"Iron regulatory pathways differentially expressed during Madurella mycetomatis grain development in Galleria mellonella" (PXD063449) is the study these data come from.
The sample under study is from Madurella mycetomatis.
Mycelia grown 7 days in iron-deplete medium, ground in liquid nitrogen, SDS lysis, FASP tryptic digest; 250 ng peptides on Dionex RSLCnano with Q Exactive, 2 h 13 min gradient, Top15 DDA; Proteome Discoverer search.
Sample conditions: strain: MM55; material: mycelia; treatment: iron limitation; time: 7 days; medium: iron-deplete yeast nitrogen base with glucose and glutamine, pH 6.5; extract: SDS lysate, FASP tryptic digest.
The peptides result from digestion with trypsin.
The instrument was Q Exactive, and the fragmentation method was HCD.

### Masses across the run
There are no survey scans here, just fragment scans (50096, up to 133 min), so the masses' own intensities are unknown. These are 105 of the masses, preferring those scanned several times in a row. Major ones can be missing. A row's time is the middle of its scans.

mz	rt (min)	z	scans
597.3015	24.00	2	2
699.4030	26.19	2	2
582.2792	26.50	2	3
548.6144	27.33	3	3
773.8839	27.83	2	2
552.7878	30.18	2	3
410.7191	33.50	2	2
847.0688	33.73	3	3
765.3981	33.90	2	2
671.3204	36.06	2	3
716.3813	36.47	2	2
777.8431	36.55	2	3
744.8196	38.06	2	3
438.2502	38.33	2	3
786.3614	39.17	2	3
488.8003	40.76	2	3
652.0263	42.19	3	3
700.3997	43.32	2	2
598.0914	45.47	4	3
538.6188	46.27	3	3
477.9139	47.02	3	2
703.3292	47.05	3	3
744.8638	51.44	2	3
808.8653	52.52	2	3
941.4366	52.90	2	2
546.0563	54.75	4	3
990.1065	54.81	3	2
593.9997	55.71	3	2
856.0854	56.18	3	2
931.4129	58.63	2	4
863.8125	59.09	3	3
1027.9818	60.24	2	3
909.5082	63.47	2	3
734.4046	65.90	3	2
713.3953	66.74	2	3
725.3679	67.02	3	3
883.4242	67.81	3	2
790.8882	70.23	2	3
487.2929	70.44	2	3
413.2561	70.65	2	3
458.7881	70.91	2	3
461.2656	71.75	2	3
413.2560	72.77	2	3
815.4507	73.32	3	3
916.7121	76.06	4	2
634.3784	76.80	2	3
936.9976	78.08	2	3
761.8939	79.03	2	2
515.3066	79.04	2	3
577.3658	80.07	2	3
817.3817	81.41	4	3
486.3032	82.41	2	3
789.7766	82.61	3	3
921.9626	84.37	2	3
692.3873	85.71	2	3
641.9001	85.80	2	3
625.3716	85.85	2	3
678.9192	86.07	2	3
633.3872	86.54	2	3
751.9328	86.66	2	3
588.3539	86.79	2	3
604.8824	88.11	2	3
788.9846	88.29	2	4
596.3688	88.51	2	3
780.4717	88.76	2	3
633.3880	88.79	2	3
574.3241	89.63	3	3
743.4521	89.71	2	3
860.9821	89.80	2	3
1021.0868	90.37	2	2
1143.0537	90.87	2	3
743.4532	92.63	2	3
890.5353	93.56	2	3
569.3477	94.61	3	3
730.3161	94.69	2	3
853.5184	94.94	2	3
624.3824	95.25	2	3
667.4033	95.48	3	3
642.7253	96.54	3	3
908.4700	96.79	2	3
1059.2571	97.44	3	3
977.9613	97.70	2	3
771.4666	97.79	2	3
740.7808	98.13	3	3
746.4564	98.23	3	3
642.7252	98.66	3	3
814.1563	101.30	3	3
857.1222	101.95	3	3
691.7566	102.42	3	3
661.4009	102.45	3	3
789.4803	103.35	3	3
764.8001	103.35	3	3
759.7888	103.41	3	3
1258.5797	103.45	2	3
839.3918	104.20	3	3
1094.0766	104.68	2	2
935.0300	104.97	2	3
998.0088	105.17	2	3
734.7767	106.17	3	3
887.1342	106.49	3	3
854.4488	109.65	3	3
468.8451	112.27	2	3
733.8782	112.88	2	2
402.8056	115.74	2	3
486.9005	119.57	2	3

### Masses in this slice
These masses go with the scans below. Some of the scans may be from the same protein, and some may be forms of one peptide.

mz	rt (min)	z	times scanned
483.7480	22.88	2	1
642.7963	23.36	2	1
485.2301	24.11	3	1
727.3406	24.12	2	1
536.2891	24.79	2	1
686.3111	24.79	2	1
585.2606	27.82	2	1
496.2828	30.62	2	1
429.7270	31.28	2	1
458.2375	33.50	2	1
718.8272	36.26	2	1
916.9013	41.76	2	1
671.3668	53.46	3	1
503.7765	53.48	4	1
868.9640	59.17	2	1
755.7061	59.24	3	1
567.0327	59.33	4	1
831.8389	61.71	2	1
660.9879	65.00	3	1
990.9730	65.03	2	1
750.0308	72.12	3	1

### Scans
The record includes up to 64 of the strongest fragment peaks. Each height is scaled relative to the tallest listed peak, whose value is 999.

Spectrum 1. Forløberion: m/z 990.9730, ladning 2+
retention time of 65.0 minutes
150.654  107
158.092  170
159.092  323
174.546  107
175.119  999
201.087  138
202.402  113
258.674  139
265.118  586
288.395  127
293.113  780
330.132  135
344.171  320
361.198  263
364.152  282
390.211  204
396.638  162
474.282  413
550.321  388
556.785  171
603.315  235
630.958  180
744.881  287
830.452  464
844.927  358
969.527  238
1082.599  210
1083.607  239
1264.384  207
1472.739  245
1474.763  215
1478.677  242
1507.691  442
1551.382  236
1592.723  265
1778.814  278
Leading candidate: YEAEMEEIRNLEIWR (confidence 0.99)
Fragment annotation:
- y1 +R, 175.119
- y2 +W, 361.198
- y3 +I, 474.282
- y6 +NLE, 830.452
- y8++ +IR, 550.321
- y11++ +MEE, 744.881
- y13++ +AE, 844.927
- b2 +YE, 293.113
- b3 +A, 364.152
- y1-NH3, 158.092
- y2-NH3, 344.171
- y7-NH3, 969.527
- y8-NH3, 1082.599
- a2, 265.118
- internal EA, 201.087
- internal EAE, 330.132
- Imm-W, 159.092
- y8-NH3 iso1, 1083.607

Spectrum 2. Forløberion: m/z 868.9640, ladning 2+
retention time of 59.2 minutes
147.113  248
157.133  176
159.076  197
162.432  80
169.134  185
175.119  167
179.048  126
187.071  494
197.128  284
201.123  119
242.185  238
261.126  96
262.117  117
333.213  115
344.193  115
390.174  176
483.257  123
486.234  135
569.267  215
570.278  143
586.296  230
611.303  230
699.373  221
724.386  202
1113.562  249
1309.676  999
Leading candidate: DALKPVFNQLYDSVK (confidence 0.99)
Fragment annotation:
- y1 +K, 147.113
- y3 +SV, 333.213
- y5 +YD, 611.303
- y6 +L, 724.386
- y9 +FNQ, 1113.562
- y11 +PV, 1309.676
- b2 +DA, 187.071
- a2, 159.076
- internal PV-CO, 169.134
- internal PV, 197.128
- internal LK, 242.185
- internal FN, 262.117
- internal FNQ, 390.174
- internal PVFNQ, 586.296

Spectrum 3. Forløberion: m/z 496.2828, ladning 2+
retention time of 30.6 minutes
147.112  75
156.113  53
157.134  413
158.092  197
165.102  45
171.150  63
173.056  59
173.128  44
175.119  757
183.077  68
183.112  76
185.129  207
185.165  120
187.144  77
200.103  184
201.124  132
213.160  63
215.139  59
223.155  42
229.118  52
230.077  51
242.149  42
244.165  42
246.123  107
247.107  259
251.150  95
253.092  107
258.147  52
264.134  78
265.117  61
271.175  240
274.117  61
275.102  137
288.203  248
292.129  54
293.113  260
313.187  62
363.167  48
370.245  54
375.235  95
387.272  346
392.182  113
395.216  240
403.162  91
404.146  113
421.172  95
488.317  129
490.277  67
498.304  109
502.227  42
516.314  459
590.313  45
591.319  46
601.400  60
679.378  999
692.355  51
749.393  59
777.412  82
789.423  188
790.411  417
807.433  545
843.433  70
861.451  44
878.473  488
Leading candidate: LAQYEVLR (confidence 0.99)
Fragment annotation:
- y1 +R, 175.119
- y2 +L, 288.203
- y3 +V, 387.272
- y4 +E, 516.314
- y5 +Y, 679.378
- y6 +Q, 807.433
- y7 +A, 878.473
- b2 +LA, 185.129
- b3 +Q, 313.187
- y1-NH3, 158.092
- y2-NH3, 271.175
- y3-NH3, 370.245
- y4-H2O, 498.304
- y6-H2O, 789.423
- y6-NH3, 790.411
- y6-H2O++, 395.216
- y7-NH3, 861.451
- a2, 157.134
- internal VL-CO, 185.165
- internal AQ, 200.103
- internal EV-CO, 201.124
- internal VL, 213.160
- internal EV, 229.118
- internal QY-CO, 264.134
- internal YE-CO, 265.117
- internal YE-H2O, 275.102
- internal QY, 292.129
- internal YE, 293.113
- internal AQY, 363.167
- internal YEV, 392.182
- internal QYE-H2O, 403.162
- internal QYE, 421.172

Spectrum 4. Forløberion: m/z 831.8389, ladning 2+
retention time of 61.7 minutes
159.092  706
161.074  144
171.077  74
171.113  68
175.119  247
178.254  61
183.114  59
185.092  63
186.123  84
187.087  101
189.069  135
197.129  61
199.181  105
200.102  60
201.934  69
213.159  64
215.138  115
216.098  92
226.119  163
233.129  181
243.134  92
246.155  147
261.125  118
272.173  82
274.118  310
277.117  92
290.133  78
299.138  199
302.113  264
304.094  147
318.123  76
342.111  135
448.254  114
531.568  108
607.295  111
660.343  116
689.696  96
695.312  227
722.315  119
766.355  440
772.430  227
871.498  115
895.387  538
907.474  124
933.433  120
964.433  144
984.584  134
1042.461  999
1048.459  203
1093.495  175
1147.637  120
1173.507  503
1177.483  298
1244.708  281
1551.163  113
Leading candidate: GMDWMFEAC(+57.02)STTAR (confidence 0.99)
Fragment annotation:
- y1 +R, 175.119
- y2 +A, 246.155
- y4 +TT, 448.254
- y6 +C(+57.02)S, 695.312
- y7 +A, 766.355
- y8 +E, 895.387
- y9 +F, 1042.461
- y10 +M, 1173.507
- b2 +GM, 189.069
- b3 +D, 304.094
- a2, 161.074
- internal DW-CO, 274.118
- internal FE, 277.117
- internal STT, 290.133
- internal DW, 302.113
- Imm-W, 159.092

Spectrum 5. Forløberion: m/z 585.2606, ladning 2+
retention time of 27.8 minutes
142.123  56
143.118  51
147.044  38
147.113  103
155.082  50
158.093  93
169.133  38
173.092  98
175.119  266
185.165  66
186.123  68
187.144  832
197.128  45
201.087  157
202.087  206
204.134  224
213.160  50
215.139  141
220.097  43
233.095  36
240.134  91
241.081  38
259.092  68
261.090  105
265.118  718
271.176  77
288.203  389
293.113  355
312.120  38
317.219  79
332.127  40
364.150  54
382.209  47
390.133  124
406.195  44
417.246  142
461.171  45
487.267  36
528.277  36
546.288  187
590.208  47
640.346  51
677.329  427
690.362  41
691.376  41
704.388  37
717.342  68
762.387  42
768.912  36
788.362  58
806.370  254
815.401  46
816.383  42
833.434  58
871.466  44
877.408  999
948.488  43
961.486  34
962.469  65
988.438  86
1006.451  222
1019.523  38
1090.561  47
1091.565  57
Relative to scan 1, this peptide measures about 811.42 Da lighter. Recurring here: that scan's b2, b3 and y1.
Leading candidate: YEAEMEEIR (confidence 0.99)
Fragment annotation:
- y1 +R, 175.119
- y2 +I, 288.203
- y3 +E, 417.246
- y4 +E, 546.288
- y5 +M, 677.329
- y6 +E, 806.370
- y7 +A, 877.408
- y8 +E, 1006.451
- b2 +YE, 293.113
- b3 +A, 364.150
- y1-NH3, 158.093
- y2-NH3, 271.176
- y4-H2O, 528.277
- y6-H2O, 788.362
- y8-H2O, 988.438
- a2, 265.118
- internal EA-CO, 173.092
- internal EA, 201.087
- internal EM-CO, 233.095
- internal EE-H2O, 241.081
- internal EE, 259.092
- internal EM, 261.090
- internal AEM, 332.127
- internal EME, 390.133
- internal EAEM, 461.171

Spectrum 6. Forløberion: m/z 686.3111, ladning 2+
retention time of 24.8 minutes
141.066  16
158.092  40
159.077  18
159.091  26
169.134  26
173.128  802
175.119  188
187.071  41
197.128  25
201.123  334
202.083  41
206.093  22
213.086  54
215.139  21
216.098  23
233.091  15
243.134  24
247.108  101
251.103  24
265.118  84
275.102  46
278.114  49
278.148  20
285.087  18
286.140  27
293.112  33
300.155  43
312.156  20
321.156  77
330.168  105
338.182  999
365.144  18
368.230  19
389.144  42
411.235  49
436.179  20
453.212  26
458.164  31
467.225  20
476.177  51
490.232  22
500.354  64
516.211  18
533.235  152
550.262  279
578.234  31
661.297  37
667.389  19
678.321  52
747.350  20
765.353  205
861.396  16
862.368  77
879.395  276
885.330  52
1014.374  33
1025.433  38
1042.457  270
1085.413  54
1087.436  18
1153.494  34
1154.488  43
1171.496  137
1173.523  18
Leading candidate: SLEYNSQPDYR (confidence 0.99)
Fragment annotation:
- y1 +R, 175.119
- y2 +Y, 338.182
- y3 +D, 453.212
- y4 +P, 550.262
- y5 +Q, 678.321
- y6 +S, 765.353
- y7 +N, 879.395
- y8 +Y, 1042.457
- y9 +E, 1171.496
- b2 +SL, 201.123
- b3 +E, 330.168
- y1-NH3, 158.092
- y2-NH3, 321.156
- y3-NH3, 436.179
- y4-NH3, 533.235
- y5-NH3, 661.297
- y7-NH3, 862.368
- y8-NH3, 1025.433
- y9-H2O, 1153.494
- b3-H2O, 312.156
- a2, 173.128
- internal NS, 202.083
- internal PD, 213.086
- internal LE-CO, 215.139
- internal SQ, 216.098
- internal LE, 243.134
- internal EY-CO, 265.118
- internal EY-H2O, 275.102
- internal YN, 278.114
- internal EY, 293.112
- internal YNS, 365.144
- y9-H2O iso1, 1154.488

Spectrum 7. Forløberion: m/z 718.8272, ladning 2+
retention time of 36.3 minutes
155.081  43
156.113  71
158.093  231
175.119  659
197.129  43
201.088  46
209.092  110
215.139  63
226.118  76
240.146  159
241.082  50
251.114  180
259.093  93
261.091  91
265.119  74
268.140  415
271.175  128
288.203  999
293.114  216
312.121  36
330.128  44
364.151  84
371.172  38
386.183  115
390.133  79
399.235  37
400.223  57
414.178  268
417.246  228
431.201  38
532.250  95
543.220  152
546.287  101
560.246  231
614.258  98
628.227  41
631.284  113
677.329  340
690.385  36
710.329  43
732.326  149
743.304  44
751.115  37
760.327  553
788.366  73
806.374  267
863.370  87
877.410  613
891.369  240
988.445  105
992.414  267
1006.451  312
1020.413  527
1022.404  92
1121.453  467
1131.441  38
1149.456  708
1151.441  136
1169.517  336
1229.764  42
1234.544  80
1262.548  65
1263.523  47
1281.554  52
Compared with scan 5, the neutral mass is about 267.13 Da heavier. The peaks in common include scan 5's y1, y2, y3, y4, y5, y6, y7 and y8. Shifted by that mass: that scan's b2 to 560.246 (b4 here), b3 to 631.284 (b5 here).
Leading candidate: (-17.03)-QRYEAEMEEIR (confidence 0.99)
Fragment annotation:
- y1 +R, 175.119
- y2 +I, 288.203
- y3 +E, 417.246
- y4 +E, 546.287
- y5 +M, 677.329
- y6 +E, 806.374
- y7 +A, 877.410
- y8 +E, 1006.451
- y9 +Y, 1169.517
- b2 +(-17.03)-QR, 268.140
- b3 +Y, 431.201
- b4 +E, 560.246
- b5 +A, 631.284
- b6 +E, 760.327
- b7 +M, 891.369
- b8 +E, 1020.413
- b9 +E, 1149.456
- b10 +I, 1262.548
- y1-NH3, 158.093
- y2-NH3, 271.175
- y3-H2O, 399.235
- y3-NH3, 400.223
- y6-H2O, 788.366
- y8-H2O, 988.445
- b2-NH3, 251.114
- b3-NH3, 414.178
- b4-NH3, 543.220
- b5-NH3, 614.258
- b6-NH3, 743.304
- b9-H2O, 1131.441
- a2, 240.146
- a4, 532.250
- a7, 863.370
- a8, 992.414
- a9, 1121.453
- a10, 1234.544
- internal EA, 201.088
- internal EE-H2O, 241.082
- internal EE, 259.093
- internal EM, 261.091
- internal YE-CO, 265.119
- internal YE, 293.114
- internal EAE-H2O, 312.121
- internal EAE, 330.128
- internal YEA, 364.151
- internal EME, 390.133

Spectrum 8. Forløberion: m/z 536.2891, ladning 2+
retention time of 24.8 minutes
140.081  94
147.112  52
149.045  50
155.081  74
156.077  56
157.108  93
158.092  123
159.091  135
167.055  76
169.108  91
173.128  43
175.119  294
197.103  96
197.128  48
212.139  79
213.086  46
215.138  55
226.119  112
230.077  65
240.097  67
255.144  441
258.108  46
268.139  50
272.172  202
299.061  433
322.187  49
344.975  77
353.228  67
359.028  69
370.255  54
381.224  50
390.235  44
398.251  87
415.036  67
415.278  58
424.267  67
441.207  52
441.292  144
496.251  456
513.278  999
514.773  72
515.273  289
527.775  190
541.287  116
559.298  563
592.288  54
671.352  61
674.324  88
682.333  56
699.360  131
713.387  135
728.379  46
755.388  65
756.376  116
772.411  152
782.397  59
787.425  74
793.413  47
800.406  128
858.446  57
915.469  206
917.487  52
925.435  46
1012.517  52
Leading candidate: RGAIDWTPR (confidence 0.99)
Fragment annotation:
- y1 +R, 175.119
- y2 +P, 272.172
- y4 +WT, 559.298
- y5 +D, 674.324
- y7 +AI, 858.446
- y8 +G, 915.469
- b4, 398.251
- b5 +D, 513.278
- b6 +W, 699.360
- b7 +T, 800.406
- y1-H2O, 157.108
- y1-NH3, 158.092
- y2-NH3, 255.144
- y4-H2O, 541.287
- b2-NH3, 197.103
- b3-NH3, 268.139
- b4-NH3, 381.224
- b5-NH3, 496.251
- b6-NH3, 682.333
- b7-H2O, 782.397
- a4, 370.255
- a7, 772.411
- precursor-NH3++, 527.775
- Imm-W, 159.091

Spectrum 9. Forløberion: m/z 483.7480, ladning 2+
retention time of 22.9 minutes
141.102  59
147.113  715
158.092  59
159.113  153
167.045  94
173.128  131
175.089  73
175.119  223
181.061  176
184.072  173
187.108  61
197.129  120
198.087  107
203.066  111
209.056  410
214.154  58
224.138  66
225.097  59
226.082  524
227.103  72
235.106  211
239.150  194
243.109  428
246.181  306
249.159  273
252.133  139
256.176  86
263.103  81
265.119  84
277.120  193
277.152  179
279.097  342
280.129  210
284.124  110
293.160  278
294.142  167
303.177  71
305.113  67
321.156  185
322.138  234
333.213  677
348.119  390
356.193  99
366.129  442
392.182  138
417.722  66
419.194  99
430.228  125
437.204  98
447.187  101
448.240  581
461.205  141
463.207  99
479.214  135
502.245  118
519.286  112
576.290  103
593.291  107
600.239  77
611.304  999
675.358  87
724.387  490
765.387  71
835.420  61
Relative to scan 2, this peptide measures about 770.43 Da lighter. Recurring here: that scan's y1, y3, y5 and y6.
Leading candidate: NQLYDSVK (confidence 0.99)
Fragment annotation:
- y1 +K, 147.113
- y2 +V, 246.181
- y3 +S, 333.213
- y4 +D, 448.240
- y5 +Y, 611.304
- y6 +L, 724.387
- b2 +NQ, 243.109
- b3 +L, 356.193
- y4-H2O, 430.228
- y5-H2O, 593.291
- y7-NH3, 835.420
- y7-H2O++, 417.722
- b2-H2O, 225.097
- b2-NH3, 226.082
- internal SV-CO, 159.113
- internal SV, 187.108
- internal DS, 203.066
- internal LY-CO, 249.159
- internal LY, 277.152
- internal YD, 279.097
- internal YDS-H2O, 348.119
- internal YDS, 366.129
- internal LYD, 392.182
- internal LYDS, 479.214

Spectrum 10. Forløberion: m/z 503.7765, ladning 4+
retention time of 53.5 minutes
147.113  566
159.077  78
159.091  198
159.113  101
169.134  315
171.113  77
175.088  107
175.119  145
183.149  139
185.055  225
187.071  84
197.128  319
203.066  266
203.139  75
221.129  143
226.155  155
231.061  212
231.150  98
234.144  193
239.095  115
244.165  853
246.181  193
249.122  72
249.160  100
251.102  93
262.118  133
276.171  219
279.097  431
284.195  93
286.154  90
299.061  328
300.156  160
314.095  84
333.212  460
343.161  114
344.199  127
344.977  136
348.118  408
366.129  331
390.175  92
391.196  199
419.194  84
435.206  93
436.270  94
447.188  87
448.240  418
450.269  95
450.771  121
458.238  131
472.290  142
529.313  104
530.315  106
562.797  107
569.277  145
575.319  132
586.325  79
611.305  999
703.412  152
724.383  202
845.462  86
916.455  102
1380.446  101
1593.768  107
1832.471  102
Compared with scan 2, this peptide measures about 275.16 Da heavier. Recurring here: scan 2's y1, y3, y5 and y6.
Leading candidate: FKDALKPVFNQLYDSVK (confidence 0.99)
Fragment annotation:
- y1 +K, 147.113
- y2 +V, 246.181
- y3 +S, 333.212
- y4 +D, 448.240
- y5 +Y, 611.305
- y6 +L, 724.383
- b2 +FK, 276.171
- b3 +D, 391.196
- b5 +AL, 575.319
- b6 +K, 703.412
- b8++ +PV, 450.269
- internal DAL, 300.156
- internal PVF, 344.199
- internal YDS-H2O, 348.118
- internal YDS, 366.129
- internal FNQ, 390.175
- internal PVFN, 458.238
- internal KPVF, 472.290

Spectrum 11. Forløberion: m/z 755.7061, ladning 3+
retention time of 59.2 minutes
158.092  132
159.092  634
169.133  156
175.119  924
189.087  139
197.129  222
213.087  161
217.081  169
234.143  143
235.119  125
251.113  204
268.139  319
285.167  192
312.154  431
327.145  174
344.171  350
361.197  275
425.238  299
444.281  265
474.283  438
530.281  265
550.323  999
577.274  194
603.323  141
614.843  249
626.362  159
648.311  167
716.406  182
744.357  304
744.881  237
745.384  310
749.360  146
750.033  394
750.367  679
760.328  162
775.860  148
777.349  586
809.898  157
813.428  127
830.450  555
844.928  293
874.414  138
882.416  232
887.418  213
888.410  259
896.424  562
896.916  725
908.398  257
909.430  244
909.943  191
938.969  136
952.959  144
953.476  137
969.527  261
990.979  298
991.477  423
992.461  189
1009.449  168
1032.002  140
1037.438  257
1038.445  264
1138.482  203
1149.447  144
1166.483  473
Compared with scan 1, the neutral mass is about 284.17 Da heavier. The peaks in common include that scan's y1, y2, y3, y6, y8++, y11++ and y13++. Moved by the same mass: scan 1's b2 to 577.274 (b4 here), b3 to 648.311 (b5 here).
Leading candidate: QRYEAEMEEIRNLEIWR (confidence 0.99)
Fragment annotation:
- y1 +R, 175.119
- y2 +W, 361.197
- y3 +I, 474.283
- y4 +E, 603.323
- y5 +L, 716.406
- y6 +N, 830.450
- y8++ +IR, 550.323
- y9++ +E, 614.843
- y11++ +ME, 744.881
- y13++ +AE, 844.928
- y14++ +E, 909.430
- y15++ +Y, 990.979
- b2 +QR, 285.167
- b4 +YE, 577.274
- b5 +A, 648.311
- b6 +E, 777.349
- b7 +M, 908.398
- b8 +E, 1037.438
- b9 +E, 1166.483
- b14++, 896.424
- b15++ +I, 952.959
- y1-NH3, 158.092
- y2-NH3, 344.171
- y6-NH3, 813.428
- y7-NH3, 969.527
- b2-NH3, 268.139
- b6-NH3, 760.328
- b9-NH3, 1149.447
- b14-H2O++, 887.418
- a6, 749.360
- a9, 1138.482
- precursor-NH3+++, 750.033
- Imm-W, 159.092
- y11++ iso1, 745.384
- precursor-NH3+++ iso1, 750.367
- y15++ iso1, 991.477
- b8 iso1, 1038.445

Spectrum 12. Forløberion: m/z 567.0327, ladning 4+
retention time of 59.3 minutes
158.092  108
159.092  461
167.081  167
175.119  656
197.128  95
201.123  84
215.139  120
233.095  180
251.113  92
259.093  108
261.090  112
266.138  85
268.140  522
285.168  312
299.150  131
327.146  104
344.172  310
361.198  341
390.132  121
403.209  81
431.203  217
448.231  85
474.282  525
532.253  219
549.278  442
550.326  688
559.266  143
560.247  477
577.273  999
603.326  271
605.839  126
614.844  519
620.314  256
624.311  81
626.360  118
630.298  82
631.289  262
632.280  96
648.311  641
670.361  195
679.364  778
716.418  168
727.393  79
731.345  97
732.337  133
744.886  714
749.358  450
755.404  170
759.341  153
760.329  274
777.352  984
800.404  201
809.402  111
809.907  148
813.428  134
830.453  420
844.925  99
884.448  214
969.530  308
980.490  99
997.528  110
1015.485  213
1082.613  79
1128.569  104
Same neutral mass as scan 11, in a different charge state and at about the same time. The peaks in common include scan 11's y2, y3, y4, y6, y8++, y9++, y11++ and y13++.
Leading candidate: QRYEAEMEEIRNLEIWR (confidence 0.99)
Fragment annotation:
- y1 +R, 175.119
- y2 +W, 361.198
- y3 +I, 474.282
- y4 +E, 603.326
- y6 +NL, 830.453
- y8++ +IR, 550.326
- y9++ +E, 614.844
- y10++ +E, 679.364
- y11++ +M, 744.886
- y12++ +E, 809.402
- y13++ +A, 844.925
- b2 +QR, 285.168
- b3 +Y, 448.231
- b4 +E, 577.273
- b5 +A, 648.311
- b6 +E, 777.352
- y1-NH3, 158.092
- y2-NH3, 344.172
- y6-NH3, 813.428
- y7-NH3, 969.530
- y8-NH3, 1082.613
- y9-H2O++, 605.839
- y10-H2O++, 670.361
- y12-H2O++, 800.404
- b2-NH3, 268.140
- b3-NH3, 431.203
- b4-H2O, 559.266
- b4-NH3, 560.247
- b5-H2O, 630.298
- b5-NH3, 631.289
- b6-H2O, 759.341
- b6-NH3, 760.329
- a4, 549.278
- a5, 620.314
- a6, 749.358
- internal EM-CO, 233.095
- internal EE, 259.093
- internal EM, 261.090
- internal EME, 390.132
- Imm-W, 159.092
- y12++ iso1, 809.907

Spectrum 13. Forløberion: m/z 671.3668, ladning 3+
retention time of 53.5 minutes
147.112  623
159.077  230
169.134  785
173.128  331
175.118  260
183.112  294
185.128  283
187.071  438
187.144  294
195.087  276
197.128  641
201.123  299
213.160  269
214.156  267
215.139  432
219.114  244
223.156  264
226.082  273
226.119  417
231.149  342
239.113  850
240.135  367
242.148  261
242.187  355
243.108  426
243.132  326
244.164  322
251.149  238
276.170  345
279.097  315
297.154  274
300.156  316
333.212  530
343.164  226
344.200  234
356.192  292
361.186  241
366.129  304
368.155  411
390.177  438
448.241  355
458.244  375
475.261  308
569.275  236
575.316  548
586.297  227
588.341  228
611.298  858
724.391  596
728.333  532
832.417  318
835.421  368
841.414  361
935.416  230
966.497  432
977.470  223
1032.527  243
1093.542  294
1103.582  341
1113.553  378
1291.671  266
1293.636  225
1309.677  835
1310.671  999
Same neutral mass as scan 10, in a different charge state and at about the same time. The peaks in common include that scan's b2, b5, y1, y3, y4, y5 and y6.
Leading candidate: FKDALKPVFNQLYDSVK (confidence 0.99)
Fragment annotation:
- y1 +K, 147.112
- y3 +SV, 333.212
- y4 +D, 448.241
- y5 +Y, 611.298
- y6 +L, 724.391
- y8 +NQ, 966.497
- y9 +F, 1113.553
- y11 +PV, 1309.677
- b2 +FK, 276.170
- b5 +DAL, 575.316
- y5-H2O++, 297.154
- y7-NH3, 835.421
- y11-H2O, 1291.671
- internal DAL, 300.156
- internal NQL, 356.192
- internal VFN, 361.186
- internal YDS, 366.129
- internal FNQ, 390.177
- internal PVFNQ, 586.297
- y11 iso1, 1310.671

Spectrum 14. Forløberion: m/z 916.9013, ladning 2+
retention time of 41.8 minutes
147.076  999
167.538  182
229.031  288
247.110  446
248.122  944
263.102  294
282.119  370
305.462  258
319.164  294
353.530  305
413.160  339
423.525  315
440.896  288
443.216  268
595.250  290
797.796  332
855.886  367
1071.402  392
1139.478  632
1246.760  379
Leading candidate: GHSPSEAFNETVEEATQ (confidence 0.90)
Fragment annotation:
- y1 +Q, 147.076
- y2 +T, 248.122
- y3 +A, 319.164
- b3 +GHS, 282.119
- b6 +PSE, 595.250
- b11-H2O, 1139.478

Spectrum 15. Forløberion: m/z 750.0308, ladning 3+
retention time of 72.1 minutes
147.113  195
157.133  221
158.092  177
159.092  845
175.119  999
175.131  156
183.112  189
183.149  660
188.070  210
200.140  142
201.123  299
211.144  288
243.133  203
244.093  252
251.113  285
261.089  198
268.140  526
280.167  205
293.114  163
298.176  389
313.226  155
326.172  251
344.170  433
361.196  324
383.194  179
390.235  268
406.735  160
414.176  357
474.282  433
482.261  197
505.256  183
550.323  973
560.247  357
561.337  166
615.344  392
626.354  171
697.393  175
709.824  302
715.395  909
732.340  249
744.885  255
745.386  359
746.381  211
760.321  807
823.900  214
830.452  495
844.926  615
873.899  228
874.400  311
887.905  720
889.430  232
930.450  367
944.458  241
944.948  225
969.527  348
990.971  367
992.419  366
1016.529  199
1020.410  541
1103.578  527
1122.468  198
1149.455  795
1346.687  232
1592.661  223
Relative to scan 11, this peptide measures about 17.03 Da lighter. Recurring here: scan 11's y1, y2, y3, y6, y8++, y11++, y13++ and y15++. Shifted by that mass: scan 11's b2 to 268.140, b4 to 560.247, b6 to 760.321, b8 to 1020.410, b9 to 1149.455.
Leading candidate: (-17.03)-QRYEAEMEEIRNLEIWR (confidence 0.99)
Fragment annotation:
- y1 +R, 175.119
- y2 +W, 361.196
- y3 +I, 474.282
- y6 +NLE, 830.452
- y8++ +IR, 550.323
- y11++ +MEE, 744.885
- y13++ +AE, 844.926
- y15++ +YE, 990.971
- b2 +(-17.03)-QR, 268.140
- b4 +YE, 560.247
- b6 +AE, 760.321
- b8 +ME, 1020.410
- b9 +E, 1149.455
- b11++ +IR, 709.824
- b14++ +NLE, 887.905
- b15++ +I, 944.458
- y1-NH3, 158.092
- y2-NH3, 344.170
- y7-NH3, 969.527
- b2-NH3, 251.113
- b3-NH3, 414.176
- a8, 992.419
- internal EI, 243.133
- internal EM, 261.089
- internal YE, 293.114
- Imm-W, 159.092
- y11++ iso1, 745.386

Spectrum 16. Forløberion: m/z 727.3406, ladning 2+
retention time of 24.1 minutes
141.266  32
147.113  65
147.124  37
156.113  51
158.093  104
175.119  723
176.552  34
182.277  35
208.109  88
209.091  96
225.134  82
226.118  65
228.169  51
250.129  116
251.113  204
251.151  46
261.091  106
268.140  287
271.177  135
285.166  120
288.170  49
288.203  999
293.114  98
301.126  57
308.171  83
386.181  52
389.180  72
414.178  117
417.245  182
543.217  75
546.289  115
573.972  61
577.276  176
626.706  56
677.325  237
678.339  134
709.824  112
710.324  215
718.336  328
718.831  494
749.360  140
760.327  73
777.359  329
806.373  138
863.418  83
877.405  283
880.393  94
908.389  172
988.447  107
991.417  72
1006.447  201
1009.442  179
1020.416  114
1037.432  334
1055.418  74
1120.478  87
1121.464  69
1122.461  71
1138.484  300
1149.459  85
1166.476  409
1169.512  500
Against scan 7, this peptide measures about 17.03 Da heavier. Shared peaks include that scan's y2, y3, y4, y5, y6, y7, y8 and y9. Moved by the same mass: scan 7's b2 to 285.166, b4 to 577.276, b6 to 777.359, b7 to 908.389, b8 to 1037.432.
Leading candidate: QRYEAEMEEIR (confidence 0.99)
Fragment annotation:
- y1 +R, 175.119
- y2 +I, 288.203
- y3 +E, 417.245
- y4 +E, 546.289
- y5 +M, 677.325
- y6 +E, 806.373
- y7 +A, 877.405
- y8 +E, 1006.447
- y9 +Y, 1169.512
- b2 +QR, 285.166
- b4 +YE, 577.276
- b6 +AE, 777.359
- b6++, 389.180
- b7 +M, 908.389
- b8 +E, 1037.432
- b9 +E, 1166.476
- y1-NH3, 158.093
- y2-NH3, 271.177
- y8-H2O, 988.447
- b2-NH3, 268.140
- b6-NH3, 760.327
- b8-NH3, 1020.416
- b9-NH3, 1149.459
- a6, 749.360
- a7, 880.393
- a8, 1009.442
- a9, 1138.484
- precursor-H2O++, 718.336
- precursor-NH3++, 718.831
- internal EM, 261.091
- internal YE, 293.114

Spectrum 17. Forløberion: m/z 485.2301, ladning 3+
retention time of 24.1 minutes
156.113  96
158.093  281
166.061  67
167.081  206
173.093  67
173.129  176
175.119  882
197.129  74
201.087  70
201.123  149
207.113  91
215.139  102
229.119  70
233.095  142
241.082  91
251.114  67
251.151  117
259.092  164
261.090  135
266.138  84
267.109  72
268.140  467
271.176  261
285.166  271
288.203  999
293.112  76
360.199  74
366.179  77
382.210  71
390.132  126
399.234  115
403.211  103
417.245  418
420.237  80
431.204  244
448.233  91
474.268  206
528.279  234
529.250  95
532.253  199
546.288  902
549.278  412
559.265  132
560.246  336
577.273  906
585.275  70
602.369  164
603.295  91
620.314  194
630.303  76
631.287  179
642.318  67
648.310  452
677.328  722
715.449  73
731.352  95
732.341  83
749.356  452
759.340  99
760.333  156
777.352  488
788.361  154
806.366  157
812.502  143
Same neutral mass as scan 16, in a different charge state and at about the same time. Shared peaks include scan 16's b4, b6, y1, y2, y3, y4, y5 and y6.
Leading candidate: QRYEAEMEEIR (confidence 0.99)
Fragment annotation:
- y1 +R, 175.119
- y2 +I, 288.203
- y3 +E, 417.245
- y4 +E, 546.288
- y5 +M, 677.328
- y6 +E, 806.366
- b2 +QR, 285.166
- b3 +Y, 448.233
- b4 +E, 577.273
- b5 +A, 648.310
- b6 +E, 777.352
- y1-NH3, 158.093
- y2-NH3, 271.176
- y3-H2O, 399.234
- y4-H2O, 528.279
- y6-H2O, 788.361
- b2-NH3, 268.140
- b3-NH3, 431.204
- b4-H2O, 559.265
- b4-NH3, 560.246
- b5-H2O, 630.303
- b5-NH3, 631.287
- b6-H2O, 759.340
- b6-NH3, 760.333
- a3, 420.237
- a4, 549.278
- a5, 620.314
- a6, 749.356
- internal EA-CO, 173.093
- internal EA, 201.087
- internal EM-CO, 233.095
- internal EE-H2O, 241.082
- internal EE, 259.092
- internal EM, 261.090
- internal YE, 293.112
- internal EME, 390.132

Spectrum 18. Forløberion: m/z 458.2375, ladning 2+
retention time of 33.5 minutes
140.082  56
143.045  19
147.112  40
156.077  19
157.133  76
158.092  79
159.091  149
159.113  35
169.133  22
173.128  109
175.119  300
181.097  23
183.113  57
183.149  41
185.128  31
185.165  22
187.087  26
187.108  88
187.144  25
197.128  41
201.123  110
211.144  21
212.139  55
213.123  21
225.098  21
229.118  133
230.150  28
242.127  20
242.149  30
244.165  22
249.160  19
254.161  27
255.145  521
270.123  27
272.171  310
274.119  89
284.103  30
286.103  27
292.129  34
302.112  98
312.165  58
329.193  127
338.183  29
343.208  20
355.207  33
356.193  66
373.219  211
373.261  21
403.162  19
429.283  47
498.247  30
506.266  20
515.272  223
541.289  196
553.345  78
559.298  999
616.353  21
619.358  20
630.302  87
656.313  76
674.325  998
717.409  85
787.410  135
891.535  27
Against scan 8, the neutral mass is about 156.10 Da lighter. The peaks in common include that scan's y1, y2, y4 and y5. Moved by the same mass: that scan's b4 to 242.149 (b3 here).
Leading candidate: GAIDWTPR (confidence 0.99)
Fragment annotation:
- y1 +R, 175.119
- y2 +P, 272.171
- y3 +T, 373.219
- y4 +W, 559.298
- y5 +D, 674.325
- y6 +I, 787.410
- b3 +GAI, 242.149
- y1-NH3, 158.092
- y2-H2O, 254.161
- y2-NH3, 255.145
- y3-H2O, 355.207
- y3-NH3, 356.193
- y4-H2O, 541.289
- y5-H2O, 656.313
- internal AI-CO, 157.133
- internal AI, 185.128
- internal ID-CO, 201.123
- internal ID, 229.118
- internal DW-CO, 274.119
- internal DW, 302.112
- internal DWT, 403.162
- Imm-W, 159.091

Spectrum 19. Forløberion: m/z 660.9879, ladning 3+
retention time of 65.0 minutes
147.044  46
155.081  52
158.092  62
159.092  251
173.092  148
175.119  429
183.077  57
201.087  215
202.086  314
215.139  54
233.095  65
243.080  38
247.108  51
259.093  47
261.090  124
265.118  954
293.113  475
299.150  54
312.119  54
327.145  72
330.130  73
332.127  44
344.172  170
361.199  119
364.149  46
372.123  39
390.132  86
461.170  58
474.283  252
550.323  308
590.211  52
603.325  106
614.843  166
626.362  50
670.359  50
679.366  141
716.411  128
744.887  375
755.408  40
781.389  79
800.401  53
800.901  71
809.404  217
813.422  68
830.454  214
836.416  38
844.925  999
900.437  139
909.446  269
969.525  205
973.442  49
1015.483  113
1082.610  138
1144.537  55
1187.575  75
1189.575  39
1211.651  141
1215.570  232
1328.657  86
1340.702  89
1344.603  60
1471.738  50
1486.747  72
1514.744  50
Same neutral mass as scan 1, at another charge and at about the same time. The peaks in common include that scan's b3, y1, y2, y3, y6, y8++, y11++ and y13++.
Leading candidate: YEAEMEEIRNLEIWR (confidence 0.99)
Fragment annotation:
- y1 +R, 175.119
- y2 +W, 361.199
- y3 +I, 474.283
- y4 +E, 603.325
- y5 +L, 716.411
- y6 +N, 830.454
- y8++ +IR, 550.323
- y9++ +E, 614.843
- y10++ +E, 679.366
- y11++ +M, 744.887
- y12++ +E, 809.404
- y13++ +A, 844.925
- y14++ +E, 909.446
- b2 +YE, 293.113
- b3 +A, 364.149
- y1-NH3, 158.092
- y2-NH3, 344.172
- y6-NH3, 813.422
- y7-NH3, 969.525
- y8-NH3, 1082.610
- y9-NH3, 1211.651
- y10-NH3, 1340.702
- y10-H2O++, 670.359
- y11-NH3, 1471.738
- y12-H2O++, 800.401
- y12-NH3++, 800.901
- y13-NH3++, 836.416
- y14-H2O++, 900.437
- a2, 265.118
- internal EA-CO, 173.092
- internal EA-H2O, 183.077
- internal EA, 201.087
- internal EM-CO, 233.095
- internal EM-H2O, 243.080
- internal EE, 259.093
- internal EM, 261.090
- internal EAE-H2O, 312.119
- internal EAE, 330.130
- internal AEM, 332.127
- internal EME-H2O, 372.123
- internal EME, 390.132
- internal EAEM, 461.170
- Imm-W, 159.092

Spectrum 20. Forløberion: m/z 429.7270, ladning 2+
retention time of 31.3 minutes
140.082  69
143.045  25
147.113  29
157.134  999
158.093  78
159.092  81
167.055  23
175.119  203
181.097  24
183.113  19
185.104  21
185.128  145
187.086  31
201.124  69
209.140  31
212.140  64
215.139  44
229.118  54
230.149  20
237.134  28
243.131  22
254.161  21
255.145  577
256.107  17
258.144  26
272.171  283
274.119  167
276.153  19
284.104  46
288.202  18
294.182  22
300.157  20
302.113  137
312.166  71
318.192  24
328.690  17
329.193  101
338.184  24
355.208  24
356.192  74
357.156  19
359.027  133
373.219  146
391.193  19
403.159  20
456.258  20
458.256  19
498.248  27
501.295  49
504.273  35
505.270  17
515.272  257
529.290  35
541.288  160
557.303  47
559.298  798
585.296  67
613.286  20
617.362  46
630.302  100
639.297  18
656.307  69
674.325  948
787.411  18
Compared with scan 18, this peptide measures about 57.02 Da lighter. Shared peaks include scan 18's y1, y2, y3, y4, y5 and y6. Shifted by that mass: scan 18's b3 to 185.128 (b2 here).
Leading candidate: AIDWTPR (confidence 0.99)
Fragment annotation:
- y1 +R, 175.119
- y2 +P, 272.171
- y3 +T, 373.219
- y4 +W, 559.298
- y5 +D, 674.325
- y6 +I, 787.411
- b2 +AI, 185.128
- b3 +D, 300.157
- y1-NH3, 158.093
- y2-H2O, 254.161
- y2-NH3, 255.145
- y3-H2O, 355.208
- y3-NH3, 356.192
- y4-H2O, 541.288
- a2, 157.134
- internal ID-CO, 201.124
- internal ID, 229.118
- internal DW-CO, 274.119
- internal DW, 302.113
- internal DWT, 403.159
- Imm-W, 159.092

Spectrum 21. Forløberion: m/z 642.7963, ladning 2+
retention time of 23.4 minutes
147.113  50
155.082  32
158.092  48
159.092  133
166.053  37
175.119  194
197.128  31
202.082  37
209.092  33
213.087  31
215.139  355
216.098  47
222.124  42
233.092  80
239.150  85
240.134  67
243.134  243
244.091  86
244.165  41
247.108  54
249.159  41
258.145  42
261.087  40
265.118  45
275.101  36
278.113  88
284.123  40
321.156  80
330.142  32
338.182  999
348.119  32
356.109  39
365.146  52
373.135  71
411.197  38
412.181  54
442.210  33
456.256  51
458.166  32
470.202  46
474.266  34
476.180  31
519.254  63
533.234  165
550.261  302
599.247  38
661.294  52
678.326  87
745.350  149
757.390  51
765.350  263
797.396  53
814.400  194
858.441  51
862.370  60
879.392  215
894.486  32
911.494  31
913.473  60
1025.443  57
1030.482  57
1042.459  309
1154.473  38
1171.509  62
Against scan 6, the neutral mass is about 87.03 Da lighter. The peaks in common include that scan's y1, y2, y4, y5, y6, y7, y8 and y9. Moved by the same mass: that scan's b3 to 243.134 (b2 here).
Leading candidate: LEYNSQPDYR (confidence 0.99)
Fragment annotation:
- y1 +R, 175.119
- y2 +Y, 338.182
- y4 +PD, 550.261
- y5 +Q, 678.326
- y6 +S, 765.350
- y7 +N, 879.392
- y8 +Y, 1042.459
- y9 +E, 1171.509
- b2 +LE, 243.134
- y1-NH3, 158.092
- y2-NH3, 321.156
- y4-NH3, 533.234
- y5-NH3, 661.294
- y7-NH3, 862.370
- y8-NH3, 1025.443
- y9-NH3, 1154.473
- a2, 215.139
- internal NS, 202.082
- internal PD, 213.087
- internal SQ, 216.098
- internal YN, 278.113
- internal NSQ, 330.142
- internal YNS, 365.146

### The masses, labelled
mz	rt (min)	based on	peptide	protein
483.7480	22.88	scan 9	NQLYDSVK	Ketol-acid reductoisomerase, mitochondrial (A0A175WE38)
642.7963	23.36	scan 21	LEYNSQPDYR	Ketol-acid reductoisomerase, mitochondrial (A0A175WE38)
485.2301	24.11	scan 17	QRYEAEMEEIR	Ketol-acid reductoisomerase, mitochondrial (A0A175WE38)
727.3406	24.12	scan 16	QRYEAEMEEIR	Ketol-acid reductoisomerase, mitochondrial (A0A175WE38)
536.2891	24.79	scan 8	RGAIDWTPR	Ketol-acid reductoisomerase, mitochondrial (A0A175WE38)
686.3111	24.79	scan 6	SLEYNSQPDYR	Ketol-acid reductoisomerase, mitochondrial (A0A175WE38)
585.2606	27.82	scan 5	YEAEMEEIR	Ketol-acid reductoisomerase, mitochondrial (A0A175WE38)
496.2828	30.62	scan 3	LAQYEVLR	Ketol-acid reductoisomerase, mitochondrial (A0A175WE38)
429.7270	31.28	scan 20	AIDWTPR	Ketol-acid reductoisomerase, mitochondrial (A0A175WE38)
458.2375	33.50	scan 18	GAIDWTPR	Ketol-acid reductoisomerase, mitochondrial (A0A175WE38)
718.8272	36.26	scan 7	(-17.03)-QRYEAEMEEIR	Ketol-acid reductoisomerase, mitochondrial (A0A175WE38)
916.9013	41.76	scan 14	GHSPSEAFNETVEEATQ	Ketol-acid reductoisomerase, mitochondrial (A0A175WE38)
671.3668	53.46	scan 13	FKDALKPVFNQLYDSVK	Ketol-acid reductoisomerase, mitochondrial (A0A175WE38)
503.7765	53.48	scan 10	FKDALKPVFNQLYDSVK	Ketol-acid reductoisomerase, mitochondrial (A0A175WE38)
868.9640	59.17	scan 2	DALKPVFNQLYDSVK	Ketol-acid reductoisomerase, mitochondrial (A0A175WE38)
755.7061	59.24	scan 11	QRYEAEMEEIRNLEIWR	Ketol-acid reductoisomerase, mitochondrial (A0A175WE38)
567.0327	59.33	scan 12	QRYEAEMEEIRNLEIWR	Ketol-acid reductoisomerase, mitochondrial (A0A175WE38)
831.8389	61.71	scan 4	GMDWMFEAC(+57.02)STTAR	Ketol-acid reductoisomerase, mitochondrial (A0A175WE38)
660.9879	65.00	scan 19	YEAEMEEIRNLEIWR	Ketol-acid reductoisomerase, mitochondrial (A0A175WE38)
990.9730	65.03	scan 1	YEAEMEEIRNLEIWR	Ketol-acid reductoisomerase, mitochondrial (A0A175WE38)
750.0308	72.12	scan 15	(-17.03)-QRYEAEMEEIRNLEIWR	Ketol-acid reductoisomerase, mitochondrial (A0A175WE38)

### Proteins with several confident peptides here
- Scans 1, 2, 3, 4, 5, 6, 7, 8, 9, 10, 11, 12, 13, 14, 15, 16, 17, 18, 19, 20 and 21: 15 peptides of Ketol-acid reductoisomerase, mitochondrial (MMYC01_202957, A0A175WE38). These scans cover residues 282-289, 292-308, 318-357 and 365-392 of its 406 residues.